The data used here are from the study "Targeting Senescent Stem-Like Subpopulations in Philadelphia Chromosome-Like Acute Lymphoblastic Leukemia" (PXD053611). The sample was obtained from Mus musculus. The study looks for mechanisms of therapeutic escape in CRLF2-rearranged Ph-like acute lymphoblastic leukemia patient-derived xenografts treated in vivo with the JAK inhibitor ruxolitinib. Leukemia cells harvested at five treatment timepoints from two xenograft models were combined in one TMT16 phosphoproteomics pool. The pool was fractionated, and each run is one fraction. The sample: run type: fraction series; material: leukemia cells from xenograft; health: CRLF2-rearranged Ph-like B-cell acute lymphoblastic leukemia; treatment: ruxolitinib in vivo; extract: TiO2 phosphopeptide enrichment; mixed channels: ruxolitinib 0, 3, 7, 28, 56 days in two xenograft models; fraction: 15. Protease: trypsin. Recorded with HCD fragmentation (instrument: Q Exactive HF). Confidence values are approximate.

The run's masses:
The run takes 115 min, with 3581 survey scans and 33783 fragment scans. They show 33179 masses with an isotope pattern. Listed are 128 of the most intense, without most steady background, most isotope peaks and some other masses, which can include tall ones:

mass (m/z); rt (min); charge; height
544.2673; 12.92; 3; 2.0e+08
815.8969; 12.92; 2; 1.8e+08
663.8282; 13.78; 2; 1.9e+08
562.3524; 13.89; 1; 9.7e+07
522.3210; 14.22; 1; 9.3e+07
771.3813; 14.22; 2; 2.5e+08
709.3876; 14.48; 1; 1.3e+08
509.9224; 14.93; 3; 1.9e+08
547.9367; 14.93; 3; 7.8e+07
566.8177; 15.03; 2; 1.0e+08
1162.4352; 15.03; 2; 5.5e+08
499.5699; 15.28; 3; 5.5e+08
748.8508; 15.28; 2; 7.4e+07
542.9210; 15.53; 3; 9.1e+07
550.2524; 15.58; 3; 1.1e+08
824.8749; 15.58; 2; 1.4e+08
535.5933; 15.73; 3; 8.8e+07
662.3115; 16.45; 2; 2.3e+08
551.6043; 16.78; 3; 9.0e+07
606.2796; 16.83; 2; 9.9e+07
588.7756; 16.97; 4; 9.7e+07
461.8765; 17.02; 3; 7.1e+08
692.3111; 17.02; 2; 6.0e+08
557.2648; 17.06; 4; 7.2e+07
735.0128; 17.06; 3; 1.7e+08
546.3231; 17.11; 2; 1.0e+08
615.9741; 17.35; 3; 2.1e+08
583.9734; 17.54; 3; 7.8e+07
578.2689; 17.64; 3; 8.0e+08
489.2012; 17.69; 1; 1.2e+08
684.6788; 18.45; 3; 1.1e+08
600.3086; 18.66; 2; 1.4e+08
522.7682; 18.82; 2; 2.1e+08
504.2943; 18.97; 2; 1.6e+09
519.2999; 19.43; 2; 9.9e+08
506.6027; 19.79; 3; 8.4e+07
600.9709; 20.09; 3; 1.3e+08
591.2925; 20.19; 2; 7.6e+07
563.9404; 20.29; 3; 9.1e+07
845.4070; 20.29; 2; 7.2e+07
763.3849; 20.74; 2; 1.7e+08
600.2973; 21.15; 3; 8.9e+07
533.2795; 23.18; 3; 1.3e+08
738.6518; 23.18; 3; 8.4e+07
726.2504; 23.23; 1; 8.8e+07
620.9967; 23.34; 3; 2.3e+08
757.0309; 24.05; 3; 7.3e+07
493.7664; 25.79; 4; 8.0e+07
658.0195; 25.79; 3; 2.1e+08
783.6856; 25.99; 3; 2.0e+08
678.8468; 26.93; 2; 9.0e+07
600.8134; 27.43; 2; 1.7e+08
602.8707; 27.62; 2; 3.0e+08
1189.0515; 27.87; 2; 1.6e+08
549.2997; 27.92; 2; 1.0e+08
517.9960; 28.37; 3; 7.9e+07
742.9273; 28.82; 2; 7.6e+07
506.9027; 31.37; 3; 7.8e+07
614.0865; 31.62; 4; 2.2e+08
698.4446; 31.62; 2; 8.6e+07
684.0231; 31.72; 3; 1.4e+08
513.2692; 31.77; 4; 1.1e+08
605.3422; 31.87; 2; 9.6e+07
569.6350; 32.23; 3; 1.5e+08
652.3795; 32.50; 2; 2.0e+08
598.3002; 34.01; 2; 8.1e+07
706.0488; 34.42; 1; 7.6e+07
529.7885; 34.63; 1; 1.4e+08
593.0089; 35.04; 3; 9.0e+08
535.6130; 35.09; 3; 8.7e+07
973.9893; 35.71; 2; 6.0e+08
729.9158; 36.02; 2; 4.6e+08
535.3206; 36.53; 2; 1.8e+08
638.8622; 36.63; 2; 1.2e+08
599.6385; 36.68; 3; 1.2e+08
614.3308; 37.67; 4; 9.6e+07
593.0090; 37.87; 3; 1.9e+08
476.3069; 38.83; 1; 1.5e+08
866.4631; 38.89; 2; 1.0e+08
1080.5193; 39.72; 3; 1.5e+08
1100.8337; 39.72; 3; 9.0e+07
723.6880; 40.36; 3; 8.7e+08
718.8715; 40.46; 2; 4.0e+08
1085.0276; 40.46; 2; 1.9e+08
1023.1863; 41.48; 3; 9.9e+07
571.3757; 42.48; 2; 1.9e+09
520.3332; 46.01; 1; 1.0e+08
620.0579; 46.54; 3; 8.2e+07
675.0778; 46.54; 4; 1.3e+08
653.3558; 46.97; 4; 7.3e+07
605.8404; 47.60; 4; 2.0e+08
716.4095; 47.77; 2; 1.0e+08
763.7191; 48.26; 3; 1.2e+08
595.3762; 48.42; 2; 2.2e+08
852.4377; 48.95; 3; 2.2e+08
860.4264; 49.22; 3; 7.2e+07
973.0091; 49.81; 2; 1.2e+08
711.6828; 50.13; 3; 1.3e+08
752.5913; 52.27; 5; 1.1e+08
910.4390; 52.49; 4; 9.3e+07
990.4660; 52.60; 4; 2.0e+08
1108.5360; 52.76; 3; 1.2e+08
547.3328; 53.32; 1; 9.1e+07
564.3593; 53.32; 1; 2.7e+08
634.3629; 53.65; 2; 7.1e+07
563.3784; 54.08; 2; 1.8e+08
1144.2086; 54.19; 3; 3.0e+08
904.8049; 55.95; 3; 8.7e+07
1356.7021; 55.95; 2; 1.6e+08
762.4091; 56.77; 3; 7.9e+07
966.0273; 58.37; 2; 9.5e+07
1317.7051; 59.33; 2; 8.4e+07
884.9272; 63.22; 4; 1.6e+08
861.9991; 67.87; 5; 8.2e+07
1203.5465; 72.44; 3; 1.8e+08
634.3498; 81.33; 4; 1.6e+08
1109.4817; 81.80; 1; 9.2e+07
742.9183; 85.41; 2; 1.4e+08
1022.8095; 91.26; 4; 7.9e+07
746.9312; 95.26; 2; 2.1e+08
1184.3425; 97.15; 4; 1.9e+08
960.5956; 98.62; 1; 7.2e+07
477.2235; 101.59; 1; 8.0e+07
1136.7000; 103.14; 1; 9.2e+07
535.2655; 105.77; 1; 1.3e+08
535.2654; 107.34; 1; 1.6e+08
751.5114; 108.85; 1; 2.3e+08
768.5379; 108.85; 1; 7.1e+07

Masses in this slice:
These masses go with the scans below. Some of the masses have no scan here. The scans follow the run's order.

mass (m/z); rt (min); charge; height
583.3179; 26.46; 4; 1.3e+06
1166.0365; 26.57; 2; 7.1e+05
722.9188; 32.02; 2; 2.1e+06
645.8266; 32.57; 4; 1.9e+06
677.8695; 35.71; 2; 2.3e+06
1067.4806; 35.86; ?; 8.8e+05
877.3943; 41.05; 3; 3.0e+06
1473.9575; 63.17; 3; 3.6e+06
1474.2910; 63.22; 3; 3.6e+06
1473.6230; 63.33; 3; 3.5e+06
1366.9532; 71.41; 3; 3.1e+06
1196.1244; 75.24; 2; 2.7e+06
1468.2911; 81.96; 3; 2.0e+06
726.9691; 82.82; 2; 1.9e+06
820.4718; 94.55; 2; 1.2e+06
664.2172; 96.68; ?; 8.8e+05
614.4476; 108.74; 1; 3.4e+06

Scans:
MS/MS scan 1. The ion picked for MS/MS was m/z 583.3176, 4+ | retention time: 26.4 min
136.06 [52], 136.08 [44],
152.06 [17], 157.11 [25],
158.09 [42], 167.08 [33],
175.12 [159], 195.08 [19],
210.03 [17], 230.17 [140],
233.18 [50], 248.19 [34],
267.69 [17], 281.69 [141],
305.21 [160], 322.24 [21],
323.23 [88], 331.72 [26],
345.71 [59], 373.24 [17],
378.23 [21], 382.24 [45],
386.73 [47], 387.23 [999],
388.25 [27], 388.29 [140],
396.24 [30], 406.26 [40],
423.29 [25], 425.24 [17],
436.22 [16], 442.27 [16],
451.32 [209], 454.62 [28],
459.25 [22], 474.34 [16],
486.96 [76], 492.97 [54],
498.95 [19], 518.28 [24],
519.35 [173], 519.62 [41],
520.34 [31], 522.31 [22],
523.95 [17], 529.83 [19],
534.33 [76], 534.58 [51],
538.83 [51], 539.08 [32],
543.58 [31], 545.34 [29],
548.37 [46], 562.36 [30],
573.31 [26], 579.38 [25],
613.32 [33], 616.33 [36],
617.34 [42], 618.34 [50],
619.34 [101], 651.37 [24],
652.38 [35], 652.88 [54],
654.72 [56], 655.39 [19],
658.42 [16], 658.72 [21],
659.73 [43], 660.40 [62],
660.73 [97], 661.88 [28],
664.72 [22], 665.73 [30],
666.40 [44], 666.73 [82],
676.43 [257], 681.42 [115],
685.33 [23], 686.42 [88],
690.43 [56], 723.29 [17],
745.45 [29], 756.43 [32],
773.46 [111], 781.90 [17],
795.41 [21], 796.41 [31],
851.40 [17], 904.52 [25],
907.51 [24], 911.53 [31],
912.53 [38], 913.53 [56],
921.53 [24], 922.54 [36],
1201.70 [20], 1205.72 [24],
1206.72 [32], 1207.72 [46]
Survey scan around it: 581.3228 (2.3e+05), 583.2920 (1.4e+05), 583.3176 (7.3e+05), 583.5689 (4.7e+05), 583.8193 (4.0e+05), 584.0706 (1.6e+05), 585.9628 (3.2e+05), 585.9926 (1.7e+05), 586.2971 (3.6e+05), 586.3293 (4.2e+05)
Explained peaks:
| m/z | ion |
|---|---|
| 451.32 | y1 |
| 579.38 | y2 |
| 676.43 | y3 |
| 406.26 | b1 |
| 562.36 | b2 |
| 281.69 | b2++ |
| 690.43 | b3 |
| 345.71 | b3++ |
| 436.22 | b4++ |
| 658.42 | y3-H2O |
| 745.45 | y4-H3PO4 |
| 681.42 | y7-H3PO4++ |
| 545.34 | b2-NH3 |
| 773.46 | b4-H3PO4 |
| 387.23 | b4-H3PO4++ |
| 305.21 | cleaved tag |
Proposed peptide: (tmtpro)-TRQT(ph)PSK(tmtpro)S(ph)PQK(tmtpro)
Conf.: fairly confident
Next best: (tmtpro)-TRQT(ph)PS(ph)K(tmtpro)SPQK(tmtpro) (doubtful)

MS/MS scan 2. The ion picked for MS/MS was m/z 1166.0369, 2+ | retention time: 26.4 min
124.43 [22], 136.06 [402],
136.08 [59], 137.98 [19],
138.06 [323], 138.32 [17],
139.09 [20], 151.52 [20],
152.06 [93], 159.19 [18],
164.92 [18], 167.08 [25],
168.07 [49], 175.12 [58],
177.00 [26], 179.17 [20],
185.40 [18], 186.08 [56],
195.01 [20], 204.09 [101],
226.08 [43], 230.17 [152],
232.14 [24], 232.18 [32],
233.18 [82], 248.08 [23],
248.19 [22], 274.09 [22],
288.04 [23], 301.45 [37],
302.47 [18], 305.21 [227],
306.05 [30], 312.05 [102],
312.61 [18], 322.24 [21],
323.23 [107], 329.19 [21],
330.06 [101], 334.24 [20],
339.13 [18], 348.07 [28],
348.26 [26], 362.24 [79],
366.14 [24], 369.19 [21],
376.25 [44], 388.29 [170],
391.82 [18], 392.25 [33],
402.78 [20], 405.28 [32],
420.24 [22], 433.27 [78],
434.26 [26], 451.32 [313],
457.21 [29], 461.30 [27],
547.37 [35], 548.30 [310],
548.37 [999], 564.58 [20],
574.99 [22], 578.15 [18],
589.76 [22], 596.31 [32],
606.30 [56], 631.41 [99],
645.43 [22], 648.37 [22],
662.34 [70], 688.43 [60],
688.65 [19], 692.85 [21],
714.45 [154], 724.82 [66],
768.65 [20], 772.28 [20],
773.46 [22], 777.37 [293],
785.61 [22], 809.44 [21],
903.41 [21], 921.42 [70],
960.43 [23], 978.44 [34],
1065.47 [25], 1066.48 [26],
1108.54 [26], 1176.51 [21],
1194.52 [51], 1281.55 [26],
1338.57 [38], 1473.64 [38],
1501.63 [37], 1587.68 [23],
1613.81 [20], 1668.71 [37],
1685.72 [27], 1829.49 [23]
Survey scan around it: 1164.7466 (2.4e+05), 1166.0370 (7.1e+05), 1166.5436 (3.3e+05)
Explained peaks:
| m/z | ion |
|---|---|
| 451.32 | y1 |
| 548.37 | y2 |
| 362.24 | b1 |
| 433.27 | b2 |
| 548.30 | b3 |
| 662.34 | b4 |
| 777.37 | b5 |
| 921.42 | b7 |
| 978.44 | b8 |
| 1065.47 | b9 |
| 1194.52 | b10 |
| 1281.55 | b11 |
| 1338.57 | b12 |
| 1501.63 | b13 |
| 631.41 | y3-H3PO4 |
| 903.41 | b7-H2O |
| 960.43 | b8-H2O |
| 1176.51 | b10-H2O |
| 1685.72 | b15-H3PO4 |
| 334.24 | a1 |
| 405.28 | a2 |
| 1473.64 | a13 |
| 136.08 | imm. Y |
| 305.21 | cleaved tag |
| 1066.48 | b9 M+1 |
Proposed peptide: (tmtpro)-GADNDGSGSESGYTT(ph)PK(tmtpro)
Conf.: fairly confident

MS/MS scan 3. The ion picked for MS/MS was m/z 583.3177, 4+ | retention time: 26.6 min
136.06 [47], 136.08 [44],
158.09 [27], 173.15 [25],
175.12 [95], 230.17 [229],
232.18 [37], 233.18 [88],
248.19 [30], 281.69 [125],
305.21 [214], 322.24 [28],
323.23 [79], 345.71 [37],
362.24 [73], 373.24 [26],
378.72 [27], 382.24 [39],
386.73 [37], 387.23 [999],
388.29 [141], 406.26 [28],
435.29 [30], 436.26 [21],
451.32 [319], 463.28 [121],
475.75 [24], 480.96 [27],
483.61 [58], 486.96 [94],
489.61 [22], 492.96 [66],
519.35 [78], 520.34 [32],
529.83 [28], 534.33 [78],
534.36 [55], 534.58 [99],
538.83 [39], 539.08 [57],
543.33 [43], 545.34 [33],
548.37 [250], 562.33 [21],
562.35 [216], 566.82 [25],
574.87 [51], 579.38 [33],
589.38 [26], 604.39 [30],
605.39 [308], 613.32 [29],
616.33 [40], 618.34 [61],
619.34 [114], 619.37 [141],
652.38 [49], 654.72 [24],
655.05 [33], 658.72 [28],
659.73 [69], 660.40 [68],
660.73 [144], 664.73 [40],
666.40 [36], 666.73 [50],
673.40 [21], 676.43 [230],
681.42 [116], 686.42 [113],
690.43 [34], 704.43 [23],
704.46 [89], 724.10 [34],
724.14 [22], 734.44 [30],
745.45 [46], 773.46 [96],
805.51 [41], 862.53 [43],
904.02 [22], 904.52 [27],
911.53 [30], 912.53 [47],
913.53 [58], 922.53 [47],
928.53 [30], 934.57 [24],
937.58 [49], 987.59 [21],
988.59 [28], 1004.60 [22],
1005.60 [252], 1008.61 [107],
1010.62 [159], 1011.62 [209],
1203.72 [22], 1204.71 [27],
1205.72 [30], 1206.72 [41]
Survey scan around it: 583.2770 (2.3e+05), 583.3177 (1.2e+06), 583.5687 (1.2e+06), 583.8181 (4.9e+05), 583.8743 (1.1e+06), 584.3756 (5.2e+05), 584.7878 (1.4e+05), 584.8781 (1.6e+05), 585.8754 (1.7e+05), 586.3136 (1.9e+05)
Same precursor as scan 1 and at about the same time. Recurring here: scan 1's b1, b2++, b3, b3++, y1, y2 and y3.
Explained peaks:
| m/z | ion |
|---|---|
| 451.32 | y1 |
| 579.38 | y2 |
| 676.43 | y3 |
| 406.26 | b1 |
| 281.69 | b2++ |
| 690.43 | b3 |
| 345.71 | b3++ |
| 745.45 | y4-H3PO4 |
| 589.38 | y5-H3PO4++ |
| 681.42 | y7-H3PO4++ |
| 545.34 | b2-NH3 |
| 673.40 | b3-NH3 |
| 773.46 | b4-H3PO4 |
| 387.23 | b4-H3PO4++ |
| 305.21 | cleaved tag |
Proposed peptide: (tmtpro)-TRQT(ph)PSK(tmtpro)S(ph)PQK(tmtpro)
Conf.: fairly confident

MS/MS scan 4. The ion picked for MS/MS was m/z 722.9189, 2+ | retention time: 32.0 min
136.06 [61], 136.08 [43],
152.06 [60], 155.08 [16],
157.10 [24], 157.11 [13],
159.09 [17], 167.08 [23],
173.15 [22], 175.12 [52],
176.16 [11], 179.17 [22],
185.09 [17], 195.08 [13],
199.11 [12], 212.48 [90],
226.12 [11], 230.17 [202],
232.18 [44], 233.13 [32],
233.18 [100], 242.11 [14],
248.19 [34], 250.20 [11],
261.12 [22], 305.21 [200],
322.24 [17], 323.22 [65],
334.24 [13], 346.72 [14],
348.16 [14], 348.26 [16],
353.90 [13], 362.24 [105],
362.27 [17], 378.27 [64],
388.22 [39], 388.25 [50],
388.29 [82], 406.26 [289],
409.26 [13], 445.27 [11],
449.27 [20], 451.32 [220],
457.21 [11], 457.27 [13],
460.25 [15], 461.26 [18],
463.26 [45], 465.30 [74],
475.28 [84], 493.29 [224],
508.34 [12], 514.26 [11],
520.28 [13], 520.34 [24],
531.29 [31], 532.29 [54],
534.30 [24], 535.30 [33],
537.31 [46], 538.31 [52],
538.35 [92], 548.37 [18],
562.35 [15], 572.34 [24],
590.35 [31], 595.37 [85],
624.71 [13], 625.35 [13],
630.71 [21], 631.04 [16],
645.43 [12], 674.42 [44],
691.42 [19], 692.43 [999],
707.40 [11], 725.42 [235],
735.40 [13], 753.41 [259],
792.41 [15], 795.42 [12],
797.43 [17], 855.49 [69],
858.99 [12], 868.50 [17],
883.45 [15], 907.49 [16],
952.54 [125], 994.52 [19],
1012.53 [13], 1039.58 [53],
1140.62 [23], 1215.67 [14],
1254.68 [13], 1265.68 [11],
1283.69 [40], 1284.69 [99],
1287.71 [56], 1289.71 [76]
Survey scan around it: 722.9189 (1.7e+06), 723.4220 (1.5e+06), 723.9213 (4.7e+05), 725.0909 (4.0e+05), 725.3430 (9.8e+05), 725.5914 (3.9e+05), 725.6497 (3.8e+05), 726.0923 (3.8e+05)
Explained peaks:
| m/z | ion |
|---|---|
| 451.32 | y1 |
| 538.35 | y2 |
| 595.37 | y3 |
| 692.43 | y4 |
| 346.72 | y4++ |
| 855.49 | y5 |
| 952.54 | y6 |
| 1039.58 | y7 |
| 406.26 | b1 |
| 493.29 | b2 |
| 590.35 | b3 |
| 753.41 | b4 |
| 907.49 | b6 |
| 994.52 | b7 |
| 520.34 | y2-H2O |
| 674.42 | y4-H2O |
| 475.28 | b2-H2O |
| 572.34 | b3-H2O |
| 735.40 | b4-H2O |
| 378.27 | a1 |
| 465.30 | a2 |
| 562.35 | a3 |
| 725.42 | a4 |
| 155.08 | int(PG) |
| 157.10 | int(SP-CO) |
| 167.08 | int(SP-H2O) |
| 185.09 | int(SP) |
| 233.13 | int(PY-CO) |
| 242.11 | int(PGS) |
| 261.12 | int(PY) |
| 348.16 | int(SPY) |
| 136.08 | imm. Y |
| 305.21 | cleaved tag |
Proposed peptide: (tmtpro)-TSPYPGSK(tmtpro)
Conf.: confident

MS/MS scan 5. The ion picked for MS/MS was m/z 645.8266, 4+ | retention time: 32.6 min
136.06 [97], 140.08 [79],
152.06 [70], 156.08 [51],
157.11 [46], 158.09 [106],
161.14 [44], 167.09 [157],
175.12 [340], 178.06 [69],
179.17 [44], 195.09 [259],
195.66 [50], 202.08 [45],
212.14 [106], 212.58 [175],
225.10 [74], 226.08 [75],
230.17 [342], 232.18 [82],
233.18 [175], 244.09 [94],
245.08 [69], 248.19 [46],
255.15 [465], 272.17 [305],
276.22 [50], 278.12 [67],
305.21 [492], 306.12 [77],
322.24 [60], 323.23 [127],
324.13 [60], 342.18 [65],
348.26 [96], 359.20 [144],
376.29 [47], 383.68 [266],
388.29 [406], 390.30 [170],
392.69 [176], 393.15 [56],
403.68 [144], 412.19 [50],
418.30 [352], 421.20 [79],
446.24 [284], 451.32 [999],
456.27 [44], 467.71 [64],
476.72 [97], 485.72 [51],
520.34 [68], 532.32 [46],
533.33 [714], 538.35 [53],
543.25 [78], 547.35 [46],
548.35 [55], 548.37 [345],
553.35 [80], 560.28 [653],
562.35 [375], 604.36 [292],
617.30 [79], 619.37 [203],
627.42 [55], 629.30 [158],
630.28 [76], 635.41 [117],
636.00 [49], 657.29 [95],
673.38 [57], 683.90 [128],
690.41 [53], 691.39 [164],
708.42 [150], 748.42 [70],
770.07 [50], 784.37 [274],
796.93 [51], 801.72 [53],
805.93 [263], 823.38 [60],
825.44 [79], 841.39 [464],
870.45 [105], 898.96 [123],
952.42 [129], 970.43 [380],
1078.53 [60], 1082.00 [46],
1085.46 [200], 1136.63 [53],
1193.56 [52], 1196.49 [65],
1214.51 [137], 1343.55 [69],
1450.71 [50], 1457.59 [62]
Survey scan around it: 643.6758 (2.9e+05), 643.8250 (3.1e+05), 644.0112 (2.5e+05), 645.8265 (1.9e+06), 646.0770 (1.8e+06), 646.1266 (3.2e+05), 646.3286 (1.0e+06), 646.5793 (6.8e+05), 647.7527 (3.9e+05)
Explained peaks:
| m/z | ion |
|---|---|
| 175.12 | y1 |
| 272.17 | y2 |
| 359.20 | y3 |
| 446.24 | y4 |
| 560.28 | y5 |
| 784.37 | y7 |
| 392.69 | y7++ |
| 841.39 | y8 |
| 421.20 | y8++ |
| 970.43 | y9 |
| 485.72 | y9++ |
| 1085.46 | y10 |
| 1214.51 | y11 |
| 1343.55 | y12 |
| 1457.59 | y13 |
| 1082.00 | y17++ |
| 418.30 | b1 |
| 533.33 | b2 |
| 604.36 | b3 |
| 691.39 | b4 |
| 562.35 | b5++ |
| 619.37 | b6++ |
| 683.90 | b7++ |
| 748.42 | b8++ |
| 805.93 | b9++ |
| 870.45 | b10++ |
| 898.96 | b11++ |
| 157.11 | y1-H2O |
| 158.09 | y1-NH3 |
| 255.15 | y2-NH3 |
| 342.18 | y3-NH3 |
| 543.25 | y5-NH3 |
| 629.30 | y6-H2O |
| 630.28 | y6-NH3 |
| 383.68 | y7-H2O++ |
| 823.38 | y8-H2O |
| 412.19 | y8-H2O++ |
| 952.42 | y9-H2O |
| 476.72 | y9-H2O++ |
| 1196.49 | y11-H2O |
| 673.38 | b4-H2O |
| 553.35 | b5-H2O++ |
| 796.93 | b9-H2O++ |
| 390.30 | a1 |
| 167.09 | int(GH-CO) |
| 195.09 | int(GH) |
| 202.08 | int(SN) |
| 225.10 | int(HS) |
| 226.08 | int(NE-H2O) |
| 244.09 | int(NE) |
| 245.08 | int(ED) |
| 306.12 | int(EGH-H2O) |
| 324.13 | int(EGH) |
| 520.34 | int(SK(tmtpro)) |
| 547.35 | int(K(tmtpro)N) |
| 305.21 | cleaved tag |
Proposed peptide: (tmtpro)-IDASK(tmtpro)NEEDEGHSNSSPR
Conf.: confident

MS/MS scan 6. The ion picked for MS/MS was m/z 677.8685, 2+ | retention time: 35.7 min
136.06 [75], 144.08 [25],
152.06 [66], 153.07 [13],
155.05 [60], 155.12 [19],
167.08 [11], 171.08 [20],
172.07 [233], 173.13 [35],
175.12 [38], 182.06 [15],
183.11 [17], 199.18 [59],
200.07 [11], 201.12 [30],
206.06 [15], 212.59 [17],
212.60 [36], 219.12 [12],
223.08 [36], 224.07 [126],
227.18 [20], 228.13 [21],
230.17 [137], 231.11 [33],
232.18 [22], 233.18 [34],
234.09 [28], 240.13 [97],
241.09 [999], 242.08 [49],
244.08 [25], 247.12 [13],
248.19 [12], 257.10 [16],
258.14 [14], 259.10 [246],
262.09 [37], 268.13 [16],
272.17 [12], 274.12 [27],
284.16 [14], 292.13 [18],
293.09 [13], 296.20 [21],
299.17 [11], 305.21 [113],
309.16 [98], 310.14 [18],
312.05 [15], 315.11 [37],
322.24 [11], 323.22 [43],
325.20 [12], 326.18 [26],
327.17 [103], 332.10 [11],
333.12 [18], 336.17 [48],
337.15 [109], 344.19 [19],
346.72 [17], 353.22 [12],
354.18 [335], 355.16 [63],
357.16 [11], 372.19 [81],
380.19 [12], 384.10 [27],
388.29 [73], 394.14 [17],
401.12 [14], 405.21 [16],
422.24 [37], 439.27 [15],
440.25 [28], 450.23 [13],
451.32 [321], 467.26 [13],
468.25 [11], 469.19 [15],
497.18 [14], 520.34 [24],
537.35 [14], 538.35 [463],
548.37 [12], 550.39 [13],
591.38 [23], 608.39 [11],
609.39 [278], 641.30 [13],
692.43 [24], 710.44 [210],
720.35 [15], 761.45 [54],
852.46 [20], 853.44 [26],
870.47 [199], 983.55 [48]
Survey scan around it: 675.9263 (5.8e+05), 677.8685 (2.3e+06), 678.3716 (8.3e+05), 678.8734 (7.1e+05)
Explained peaks:
| m/z | ion |
|---|---|
| 451.32 | y1 |
| 538.35 | y2 |
| 609.39 | y3 |
| 710.44 | y4 |
| 870.47 | y5 |
| 983.55 | y6 |
| 172.07 | b2 |
| 259.10 | b3 |
| 372.19 | b4 |
| 520.34 | y2-H2O |
| 591.38 | y3-H2O |
| 692.43 | y4-H2O |
| 852.46 | y5-H2O |
| 853.44 | y5-NH3 |
| 155.05 | b2-NH3 |
| 241.09 | b3-H2O |
| 242.08 | b3-NH3 |
| 354.18 | b4-H2O |
| 355.16 | b4-NH3 |
| 467.26 | b5-H2O |
| 468.25 | b5-NH3 |
| 144.08 | a2 |
| 231.11 | a3 |
| 344.19 | a4 |
| 173.13 | int(SL-CO) |
| 183.11 | int(SL-H2O) |
| 199.18 | int(LI-CO) |
| 201.12 | int(SL) |
| 227.18 | int(LI) |
| 234.09 | int(C(cam)T-CO) |
| 240.13 | int(GSL-H2O) |
| 244.08 | int(C(cam)T-H2O) |
| 258.14 | int(GSL) |
| 262.09 | int(C(cam)T) |
| 274.12 | int(IC(cam)) |
| 315.11 | int(C(cam)TA-H2O) |
| 333.12 | int(C(cam)TA) |
| 305.21 | cleaved tag |
Proposed peptide: NGSLIC(cam)TASK(tmtpro)
Conf.: confident

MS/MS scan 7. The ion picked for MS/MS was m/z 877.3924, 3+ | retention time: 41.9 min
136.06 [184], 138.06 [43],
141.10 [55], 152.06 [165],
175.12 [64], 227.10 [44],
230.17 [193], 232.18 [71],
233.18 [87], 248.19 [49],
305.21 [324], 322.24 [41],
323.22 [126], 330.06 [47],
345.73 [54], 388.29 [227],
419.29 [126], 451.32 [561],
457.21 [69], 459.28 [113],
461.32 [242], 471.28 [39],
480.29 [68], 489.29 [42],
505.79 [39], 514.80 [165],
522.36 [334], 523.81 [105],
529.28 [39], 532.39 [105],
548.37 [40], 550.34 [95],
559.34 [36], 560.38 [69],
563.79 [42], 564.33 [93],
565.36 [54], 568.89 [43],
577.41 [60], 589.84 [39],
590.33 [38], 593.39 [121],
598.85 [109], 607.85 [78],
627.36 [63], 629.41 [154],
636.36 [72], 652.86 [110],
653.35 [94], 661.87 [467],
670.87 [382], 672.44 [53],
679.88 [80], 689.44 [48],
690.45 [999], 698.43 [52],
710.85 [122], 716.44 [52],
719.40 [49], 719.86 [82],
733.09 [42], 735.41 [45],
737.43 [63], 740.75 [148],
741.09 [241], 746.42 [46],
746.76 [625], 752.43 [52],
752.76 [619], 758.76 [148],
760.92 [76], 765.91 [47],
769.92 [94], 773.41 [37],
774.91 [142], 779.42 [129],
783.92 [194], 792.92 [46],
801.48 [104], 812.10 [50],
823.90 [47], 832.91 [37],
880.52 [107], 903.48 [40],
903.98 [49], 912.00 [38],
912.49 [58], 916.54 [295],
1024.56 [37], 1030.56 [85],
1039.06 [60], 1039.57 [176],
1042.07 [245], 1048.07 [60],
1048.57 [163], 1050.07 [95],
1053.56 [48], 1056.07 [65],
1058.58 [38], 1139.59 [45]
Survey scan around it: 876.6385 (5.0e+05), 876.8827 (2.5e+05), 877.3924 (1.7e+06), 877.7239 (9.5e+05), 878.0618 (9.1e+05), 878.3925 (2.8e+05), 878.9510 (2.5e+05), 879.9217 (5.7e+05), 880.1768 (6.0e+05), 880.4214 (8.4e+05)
Explained peaks:
| m/z | ion |
|---|---|
| 451.32 | y1 |
| 522.36 | y2 |
| 593.39 | y3 |
| 690.45 | y4 |
| 345.73 | y4++ |
| 916.54 | y6 |
| 461.32 | b1 |
| 560.38 | b2 |
| 529.28 | b6++ |
| 672.44 | y4-H2O |
| 801.48 | y5-H2O |
| 629.41 | b3-H3PO4 |
| 716.44 | b4-H3PO4 |
| 480.29 | b6-H3PO4++ |
| 563.79 | b7-H3PO4++ |
| 532.39 | a2 |
| 305.21 | cleaved tag |
Proposed peptide: (tmtpro)-RVS(ph)SSRS(ph)VS(ph)GS(ph)PEPAAK(tmtpro)
Conf.: tentative
Next best: (tmtpro)-RVSS(ph)SRS(ph)VS(ph)GS(ph)PEPAAK(tmtpro) (doubtful); (tmtpro)-RVSSS(ph)RS(ph)VS(ph)GS(ph)PEPAAK(tmtpro) (doubtful)

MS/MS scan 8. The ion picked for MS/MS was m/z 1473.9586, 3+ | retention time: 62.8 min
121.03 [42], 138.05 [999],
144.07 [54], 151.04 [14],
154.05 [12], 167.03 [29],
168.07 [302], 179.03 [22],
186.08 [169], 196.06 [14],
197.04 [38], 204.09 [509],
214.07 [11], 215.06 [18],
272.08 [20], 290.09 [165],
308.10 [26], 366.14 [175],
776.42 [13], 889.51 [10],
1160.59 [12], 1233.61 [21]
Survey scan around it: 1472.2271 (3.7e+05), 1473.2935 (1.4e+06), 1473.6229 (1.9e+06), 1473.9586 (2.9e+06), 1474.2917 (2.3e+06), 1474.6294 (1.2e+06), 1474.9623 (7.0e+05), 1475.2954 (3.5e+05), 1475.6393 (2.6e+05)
Explained peaks: no ion series assigned
Proposed peptide: unassigned

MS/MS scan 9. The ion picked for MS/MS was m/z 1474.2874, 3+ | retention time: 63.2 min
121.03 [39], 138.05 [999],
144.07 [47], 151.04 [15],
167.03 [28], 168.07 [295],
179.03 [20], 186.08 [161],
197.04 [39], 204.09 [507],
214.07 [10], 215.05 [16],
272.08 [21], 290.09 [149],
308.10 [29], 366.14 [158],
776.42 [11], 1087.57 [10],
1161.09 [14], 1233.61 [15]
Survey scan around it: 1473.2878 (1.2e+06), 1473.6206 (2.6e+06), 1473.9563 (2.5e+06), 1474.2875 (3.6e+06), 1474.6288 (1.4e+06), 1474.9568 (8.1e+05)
Explained peaks: no ion series assigned
Proposed peptide: not identified

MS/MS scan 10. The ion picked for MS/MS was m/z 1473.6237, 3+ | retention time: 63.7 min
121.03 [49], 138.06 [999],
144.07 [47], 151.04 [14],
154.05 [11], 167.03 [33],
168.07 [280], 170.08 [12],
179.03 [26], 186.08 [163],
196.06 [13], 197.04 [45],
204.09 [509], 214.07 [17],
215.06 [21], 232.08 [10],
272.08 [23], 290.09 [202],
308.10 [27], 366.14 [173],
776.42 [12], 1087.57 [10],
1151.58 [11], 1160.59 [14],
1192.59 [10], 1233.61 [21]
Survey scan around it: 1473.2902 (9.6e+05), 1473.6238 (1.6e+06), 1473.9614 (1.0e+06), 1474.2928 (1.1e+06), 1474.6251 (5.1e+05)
Explained peaks: no ion series assigned
Proposed peptide: unknown

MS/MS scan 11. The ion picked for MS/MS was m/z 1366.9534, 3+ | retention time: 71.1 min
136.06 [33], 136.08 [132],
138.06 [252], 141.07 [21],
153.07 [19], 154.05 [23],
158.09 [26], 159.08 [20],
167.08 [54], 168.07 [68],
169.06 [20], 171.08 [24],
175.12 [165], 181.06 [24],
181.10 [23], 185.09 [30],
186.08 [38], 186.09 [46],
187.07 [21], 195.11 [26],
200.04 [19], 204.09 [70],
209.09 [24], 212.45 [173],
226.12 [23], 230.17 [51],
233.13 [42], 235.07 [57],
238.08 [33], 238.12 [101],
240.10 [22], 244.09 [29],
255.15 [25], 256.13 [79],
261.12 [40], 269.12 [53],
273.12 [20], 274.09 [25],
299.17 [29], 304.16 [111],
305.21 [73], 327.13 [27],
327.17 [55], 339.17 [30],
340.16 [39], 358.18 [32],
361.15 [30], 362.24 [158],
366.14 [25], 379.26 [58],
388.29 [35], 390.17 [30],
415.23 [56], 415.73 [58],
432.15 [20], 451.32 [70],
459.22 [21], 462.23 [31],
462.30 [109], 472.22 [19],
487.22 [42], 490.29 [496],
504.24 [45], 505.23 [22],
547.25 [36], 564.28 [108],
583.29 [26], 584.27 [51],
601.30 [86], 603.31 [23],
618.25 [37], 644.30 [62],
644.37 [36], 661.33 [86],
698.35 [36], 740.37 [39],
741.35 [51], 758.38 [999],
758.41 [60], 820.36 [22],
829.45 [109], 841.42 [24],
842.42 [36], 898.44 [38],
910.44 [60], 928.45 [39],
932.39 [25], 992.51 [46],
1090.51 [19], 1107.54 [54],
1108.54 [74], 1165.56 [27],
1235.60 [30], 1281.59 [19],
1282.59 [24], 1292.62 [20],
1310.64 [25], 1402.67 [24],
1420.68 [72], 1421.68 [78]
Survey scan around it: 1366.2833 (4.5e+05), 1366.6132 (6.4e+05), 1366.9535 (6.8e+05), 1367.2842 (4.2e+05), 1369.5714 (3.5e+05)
Explained peaks:
| m/z | ion |
|---|---|
| 175.12 | y1 |
| 304.16 | y2 |
| 564.28 | y4 |
| 661.33 | y5 |
| 758.38 | y6 |
| 362.24 | b1 |
| 490.29 | b2 |
| 644.37 | b4 |
| 158.09 | y1-NH3 |
| 547.25 | y4-NH3 |
| 644.30 | y5-NH3 |
| 740.37 | y6-H2O |
| 741.35 | y6-NH3 |
| 841.42 | y7-H3PO4 |
| 928.45 | y8-H3PO4 |
| 462.30 | a2 |
| 141.07 | int(SA-H2O) |
| 159.08 | int(SA) |
| 167.08 | int(PS-H2O) |
| 185.09 | int(PS) |
| 186.09 | int(GQ) |
| 195.11 | int(PP) |
| 226.12 | int(QP) |
| 233.13 | int(PY-CO) |
| 235.07 | int(SM(ox)) |
| 238.12 | int(PSA-H2O) |
| 256.13 | int(PSA) |
| 261.12 | int(PY) |
| 273.12 | int(SQG) |
| 299.17 | int(GAVA) |
| 327.17 | int(PSAA) |
| 358.18 | int(PPY) |
| 390.17 | int(PYE) |
| 487.22 | int(PPYE) |
| 584.27 | int(PPPYE) |
| 603.31 | int(PSAAYL) |
| 136.08 | imm. Y |
| 305.21 | cleaved tag |
| 842.42 | y7-H3PO4 M+1 |
Proposed peptide: (tmtpro)-GQPGSAYDGTGQPSAAYLSM(ox)SQGAVANANST(ph)PPPYER via the M+1 peak
Conf.: leaning
Next best: (tmtpro)-GQPGSAYDGTGQPSAAYLSM(ox)SQGAVANANS(ph)TPPPYER via the M+1 peak (doubtful)

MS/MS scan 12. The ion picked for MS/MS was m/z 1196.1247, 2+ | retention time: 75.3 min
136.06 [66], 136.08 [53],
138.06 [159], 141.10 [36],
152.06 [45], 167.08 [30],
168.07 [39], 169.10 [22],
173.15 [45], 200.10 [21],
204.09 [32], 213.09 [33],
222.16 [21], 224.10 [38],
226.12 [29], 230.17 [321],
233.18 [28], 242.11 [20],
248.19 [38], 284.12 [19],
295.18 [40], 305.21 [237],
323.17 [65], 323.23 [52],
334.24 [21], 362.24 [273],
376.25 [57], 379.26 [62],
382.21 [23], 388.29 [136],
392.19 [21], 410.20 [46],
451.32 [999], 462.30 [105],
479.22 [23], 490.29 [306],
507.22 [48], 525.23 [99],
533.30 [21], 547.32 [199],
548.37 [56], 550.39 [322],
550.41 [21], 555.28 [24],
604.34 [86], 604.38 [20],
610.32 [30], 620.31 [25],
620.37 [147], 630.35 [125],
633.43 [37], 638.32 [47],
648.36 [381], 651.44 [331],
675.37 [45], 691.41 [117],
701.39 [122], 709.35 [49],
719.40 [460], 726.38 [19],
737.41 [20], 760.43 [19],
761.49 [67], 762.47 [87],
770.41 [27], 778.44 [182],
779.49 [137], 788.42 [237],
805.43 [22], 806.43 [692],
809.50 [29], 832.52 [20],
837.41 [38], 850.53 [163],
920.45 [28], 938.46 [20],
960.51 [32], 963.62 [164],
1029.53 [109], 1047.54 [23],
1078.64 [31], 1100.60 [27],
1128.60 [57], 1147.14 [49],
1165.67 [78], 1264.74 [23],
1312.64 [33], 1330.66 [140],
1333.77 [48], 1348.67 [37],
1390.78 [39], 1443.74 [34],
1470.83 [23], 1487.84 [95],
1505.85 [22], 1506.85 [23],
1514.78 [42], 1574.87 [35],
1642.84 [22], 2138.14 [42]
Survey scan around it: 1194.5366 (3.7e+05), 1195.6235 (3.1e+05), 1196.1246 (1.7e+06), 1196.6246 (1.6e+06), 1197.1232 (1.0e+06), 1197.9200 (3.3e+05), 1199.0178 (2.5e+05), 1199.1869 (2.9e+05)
Explained peaks:
| m/z | ion |
|---|---|
| 451.32 | y1 |
| 550.39 | y2 |
| 651.44 | y3 |
| 779.49 | y4 |
| 850.53 | y5 |
| 963.62 | y6 |
| 1078.64 | y7 |
| 1165.67 | y8 |
| 1264.74 | y9 |
| 362.24 | b1 |
| 490.29 | b2 |
| 547.32 | b3 |
| 648.36 | b4 |
| 719.40 | b5 |
| 806.43 | b6 |
| 960.51 | b8 |
| 633.43 | y3-H2O |
| 761.49 | y4-H2O |
| 762.47 | y4-NH3 |
| 832.52 | y5-H2O |
| 1333.77 | y10-H3PO4 |
| 1390.78 | y11-H3PO4 |
| 1487.84 | y12-H3PO4 |
| 1574.87 | y13-H3PO4 |
| 630.35 | b4-H2O |
| 701.39 | b5-H2O |
| 788.42 | b6-H2O |
| 1029.53 | b9-H3PO4 |
| 1128.60 | b10-H3PO4 |
| 1330.66 | b12-H3PO4 |
| 1443.74 | b13-H3PO4 |
| 1514.78 | b14-H3PO4 |
| 1642.84 | b15-H3PO4 |
| 334.24 | a1 |
| 462.30 | a2 |
| 620.37 | a4 |
| 691.41 | a5 |
| 778.44 | a6 |
| 1147.14 | parent-H3PO4++ |
| 200.10 | int(AQ) |
| 224.10 | int(SPG-H2O) |
| 242.11 | int(SPG) |
| 305.21 | cleaved tag |
Proposed peptide: (tmtpro)-GQGTASPGS(ph)VSDLAQTVK(tmtpro)
Conf.: confident

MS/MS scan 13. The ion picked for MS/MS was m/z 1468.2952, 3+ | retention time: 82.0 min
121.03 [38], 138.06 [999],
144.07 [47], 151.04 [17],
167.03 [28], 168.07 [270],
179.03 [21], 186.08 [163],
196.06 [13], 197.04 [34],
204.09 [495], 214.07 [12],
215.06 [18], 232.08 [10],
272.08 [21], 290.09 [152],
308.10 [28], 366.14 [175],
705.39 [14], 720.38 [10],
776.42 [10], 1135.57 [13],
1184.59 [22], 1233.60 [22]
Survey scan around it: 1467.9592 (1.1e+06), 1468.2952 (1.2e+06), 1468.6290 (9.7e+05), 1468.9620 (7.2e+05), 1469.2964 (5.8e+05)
Explained peaks: no ion series assigned
Proposed peptide: unassigned

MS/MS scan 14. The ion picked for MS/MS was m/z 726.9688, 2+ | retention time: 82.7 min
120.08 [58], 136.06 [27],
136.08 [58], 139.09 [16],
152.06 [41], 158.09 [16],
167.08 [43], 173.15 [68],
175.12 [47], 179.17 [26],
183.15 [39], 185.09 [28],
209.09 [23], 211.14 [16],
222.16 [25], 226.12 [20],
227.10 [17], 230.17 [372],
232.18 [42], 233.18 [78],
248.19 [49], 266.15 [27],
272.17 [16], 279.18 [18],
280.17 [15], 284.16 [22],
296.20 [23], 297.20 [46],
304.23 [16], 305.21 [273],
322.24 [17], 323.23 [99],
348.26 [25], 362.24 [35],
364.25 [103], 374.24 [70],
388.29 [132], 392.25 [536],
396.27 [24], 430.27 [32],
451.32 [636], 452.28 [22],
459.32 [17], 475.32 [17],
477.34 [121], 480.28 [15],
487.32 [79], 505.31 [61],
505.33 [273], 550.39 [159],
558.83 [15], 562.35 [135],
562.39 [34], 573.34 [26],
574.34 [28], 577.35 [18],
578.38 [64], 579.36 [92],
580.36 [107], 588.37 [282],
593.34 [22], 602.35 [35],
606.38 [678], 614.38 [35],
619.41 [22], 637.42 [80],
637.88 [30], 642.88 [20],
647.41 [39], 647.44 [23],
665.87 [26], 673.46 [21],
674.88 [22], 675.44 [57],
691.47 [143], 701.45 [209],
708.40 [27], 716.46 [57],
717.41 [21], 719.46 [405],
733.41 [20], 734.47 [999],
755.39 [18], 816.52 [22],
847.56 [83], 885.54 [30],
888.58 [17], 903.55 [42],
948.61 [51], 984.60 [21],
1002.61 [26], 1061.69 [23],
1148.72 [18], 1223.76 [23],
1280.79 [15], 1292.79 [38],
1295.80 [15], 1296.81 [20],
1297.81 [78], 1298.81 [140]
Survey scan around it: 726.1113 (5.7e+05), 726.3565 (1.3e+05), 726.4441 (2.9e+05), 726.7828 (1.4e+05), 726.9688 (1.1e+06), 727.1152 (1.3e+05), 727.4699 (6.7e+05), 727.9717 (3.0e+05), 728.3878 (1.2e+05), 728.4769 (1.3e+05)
Explained peaks:
| m/z | ion |
|---|---|
| 451.32 | y1 |
| 550.39 | y2 |
| 637.42 | y3 |
| 734.47 | y4 |
| 847.56 | y5 |
| 948.61 | y6 |
| 1061.69 | y7 |
| 392.25 | b1 |
| 505.33 | b2 |
| 606.38 | b3 |
| 719.46 | b4 |
| 816.52 | b5 |
| 903.55 | b6 |
| 1002.61 | b7 |
| 619.41 | y3-H2O |
| 716.46 | y4-H2O |
| 487.32 | b2-H2O |
| 588.37 | b3-H2O |
| 701.45 | b4-H2O |
| 885.54 | b6-H2O |
| 984.60 | b7-H2O |
| 364.25 | a1 |
| 477.34 | a2 |
| 578.38 | a3 |
| 691.47 | a4 |
| 167.08 | int(PS-H2O) |
| 183.15 | int(LP-CO) |
| 185.09 | int(PS) |
| 211.14 | int(LP) |
| 266.15 | int(PSV-H2O) |
| 284.16 | int(PSV) |
| 305.21 | cleaved tag |
Proposed peptide: (tmtpro)-SITLPSVK(tmtpro)
Conf.: confident

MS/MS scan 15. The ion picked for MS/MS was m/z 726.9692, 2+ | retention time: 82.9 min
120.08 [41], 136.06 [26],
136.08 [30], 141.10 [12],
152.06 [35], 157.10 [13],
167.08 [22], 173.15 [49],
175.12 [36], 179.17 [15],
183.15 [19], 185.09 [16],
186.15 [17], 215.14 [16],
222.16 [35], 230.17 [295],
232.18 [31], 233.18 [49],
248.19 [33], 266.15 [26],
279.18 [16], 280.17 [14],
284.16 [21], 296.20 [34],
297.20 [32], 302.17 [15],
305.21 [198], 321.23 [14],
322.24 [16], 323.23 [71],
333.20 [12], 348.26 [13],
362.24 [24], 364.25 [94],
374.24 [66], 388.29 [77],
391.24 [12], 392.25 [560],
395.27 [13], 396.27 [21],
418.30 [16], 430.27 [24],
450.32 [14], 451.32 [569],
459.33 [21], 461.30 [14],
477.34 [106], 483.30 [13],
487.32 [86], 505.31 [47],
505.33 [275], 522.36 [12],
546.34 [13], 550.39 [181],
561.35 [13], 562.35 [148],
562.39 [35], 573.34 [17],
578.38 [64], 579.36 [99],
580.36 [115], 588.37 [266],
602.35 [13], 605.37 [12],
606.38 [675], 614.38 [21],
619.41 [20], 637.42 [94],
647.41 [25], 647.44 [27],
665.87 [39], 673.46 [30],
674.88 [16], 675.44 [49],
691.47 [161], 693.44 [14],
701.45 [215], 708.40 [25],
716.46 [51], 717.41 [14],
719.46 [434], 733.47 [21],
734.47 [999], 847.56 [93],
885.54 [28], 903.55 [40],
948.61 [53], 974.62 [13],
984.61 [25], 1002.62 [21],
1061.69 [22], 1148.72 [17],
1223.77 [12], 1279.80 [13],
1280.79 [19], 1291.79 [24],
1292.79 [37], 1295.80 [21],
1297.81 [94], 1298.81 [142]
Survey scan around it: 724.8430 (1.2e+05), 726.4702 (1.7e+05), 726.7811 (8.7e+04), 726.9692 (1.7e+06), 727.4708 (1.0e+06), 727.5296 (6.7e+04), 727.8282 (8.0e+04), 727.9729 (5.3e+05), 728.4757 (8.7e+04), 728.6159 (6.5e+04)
The same precursor as scan 14 and at about the same time. Recurring here: scan 14's b7, y1, y2, y3, y4, y5, y6 and y7.
Explained peaks:
| m/z | ion |
|---|---|
| 451.32 | y1 |
| 550.39 | y2 |
| 637.42 | y3 |
| 734.47 | y4 |
| 847.56 | y5 |
| 948.61 | y6 |
| 1061.69 | y7 |
| 392.25 | b1 |
| 505.33 | b2 |
| 606.38 | b3 |
| 719.46 | b4 |
| 903.55 | b6 |
| 1002.62 | b7 |
| 619.41 | y3-H2O |
| 716.46 | y4-H2O |
| 487.32 | b2-H2O |
| 588.37 | b3-H2O |
| 701.45 | b4-H2O |
| 885.54 | b6-H2O |
| 984.61 | b7-H2O |
| 364.25 | a1 |
| 477.34 | a2 |
| 578.38 | a3 |
| 691.47 | a4 |
| 974.62 | a7 |
| 157.10 | int(PS-CO) |
| 167.08 | int(PS-H2O) |
| 185.09 | int(PS) |
| 215.14 | int(IT) |
| 266.15 | int(PSV-H2O) |
| 284.16 | int(PSV) |
| 305.21 | cleaved tag |
Proposed peptide: (tmtpro)-SITLPSVK(tmtpro)
Conf.: confident

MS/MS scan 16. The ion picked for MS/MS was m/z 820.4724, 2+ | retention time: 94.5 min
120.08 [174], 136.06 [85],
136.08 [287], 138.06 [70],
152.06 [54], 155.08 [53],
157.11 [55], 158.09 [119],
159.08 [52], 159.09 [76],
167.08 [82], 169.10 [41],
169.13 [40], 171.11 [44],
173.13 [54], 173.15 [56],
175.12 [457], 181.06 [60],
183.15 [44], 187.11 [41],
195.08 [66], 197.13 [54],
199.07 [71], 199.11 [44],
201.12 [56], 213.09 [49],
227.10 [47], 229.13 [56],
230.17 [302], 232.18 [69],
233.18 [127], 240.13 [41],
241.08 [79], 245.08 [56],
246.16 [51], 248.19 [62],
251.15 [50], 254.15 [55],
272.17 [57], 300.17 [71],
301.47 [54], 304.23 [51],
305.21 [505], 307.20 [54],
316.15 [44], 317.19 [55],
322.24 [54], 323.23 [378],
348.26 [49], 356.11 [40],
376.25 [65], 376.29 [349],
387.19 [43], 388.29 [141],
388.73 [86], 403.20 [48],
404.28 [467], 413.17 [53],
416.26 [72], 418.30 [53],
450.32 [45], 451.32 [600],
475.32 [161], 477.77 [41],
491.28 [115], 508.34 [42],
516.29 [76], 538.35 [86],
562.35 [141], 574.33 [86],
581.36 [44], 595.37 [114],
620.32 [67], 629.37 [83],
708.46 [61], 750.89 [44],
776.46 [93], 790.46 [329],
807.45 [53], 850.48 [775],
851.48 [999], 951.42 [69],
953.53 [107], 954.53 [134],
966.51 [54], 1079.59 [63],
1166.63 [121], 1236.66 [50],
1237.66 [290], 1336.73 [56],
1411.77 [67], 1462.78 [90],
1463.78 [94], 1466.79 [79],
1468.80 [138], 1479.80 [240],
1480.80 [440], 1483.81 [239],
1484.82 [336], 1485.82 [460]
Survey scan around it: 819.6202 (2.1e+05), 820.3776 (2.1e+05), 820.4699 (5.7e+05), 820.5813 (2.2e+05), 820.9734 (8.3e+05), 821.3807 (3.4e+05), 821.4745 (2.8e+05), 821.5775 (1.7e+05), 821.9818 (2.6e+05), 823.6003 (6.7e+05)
Explained peaks:
| m/z | ion |
|---|---|
| 175.12 | y1 |
| 246.16 | y2 |
| 317.19 | y3 |
| 416.26 | y4 |
| 574.33 | y6 |
| 850.48 | y8 |
| 1236.66 | y12 |
| 404.28 | b1 |
| 475.32 | b2 |
| 562.35 | b3 |
| 790.46 | b5 |
| 953.53 | b6 |
| 157.11 | y1-H2O |
| 158.09 | y1-NH3 |
| 229.13 | y2-NH3 |
| 300.17 | y3-NH3 |
| 376.29 | a1 |
| 316.15 | int(SLD) |
| 387.19 | int(ASLD) |
| 136.08 | imm. Y |
| 305.21 | cleaved tag |
Proposed peptide: (tmtpro)-VASLDYLGTVAAR
Conf.: confident

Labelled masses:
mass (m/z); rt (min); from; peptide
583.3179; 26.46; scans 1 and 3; (tmtpro)-TRQT(ph)PSK(tmtpro)S(ph)PQK(tmtpro)
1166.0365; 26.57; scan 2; (tmtpro)-GADNDGSGSESGYTT(ph)PK(tmtpro)
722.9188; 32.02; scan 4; (tmtpro)-TSPYPGSK(tmtpro)
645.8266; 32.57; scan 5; (tmtpro)-IDASK(tmtpro)NEEDEGHSNSSPR
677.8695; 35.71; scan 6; NGSLIC(cam)TASK(tmtpro)
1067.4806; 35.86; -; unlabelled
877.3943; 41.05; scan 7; (tmtpro)-RVS(ph)SSRS(ph)VS(ph)GS(ph)PEPAAK(tmtpro) (site uncertain)
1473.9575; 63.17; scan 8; unlabelled
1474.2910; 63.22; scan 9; unlabelled
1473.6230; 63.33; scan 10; unlabelled
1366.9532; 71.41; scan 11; (tmtpro)-GQPGSAYDGTGQPSAAYLSM(ox)SQGAVANANST(ph)PPPYER via the M+1 peak (uncertain)
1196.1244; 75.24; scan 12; (tmtpro)-GQGTASPGS(ph)VSDLAQTVK(tmtpro)
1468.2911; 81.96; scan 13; unlabelled
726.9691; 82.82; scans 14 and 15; (tmtpro)-SITLPSVK(tmtpro)
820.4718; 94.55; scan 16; (tmtpro)-VASLDYLGTVAAR
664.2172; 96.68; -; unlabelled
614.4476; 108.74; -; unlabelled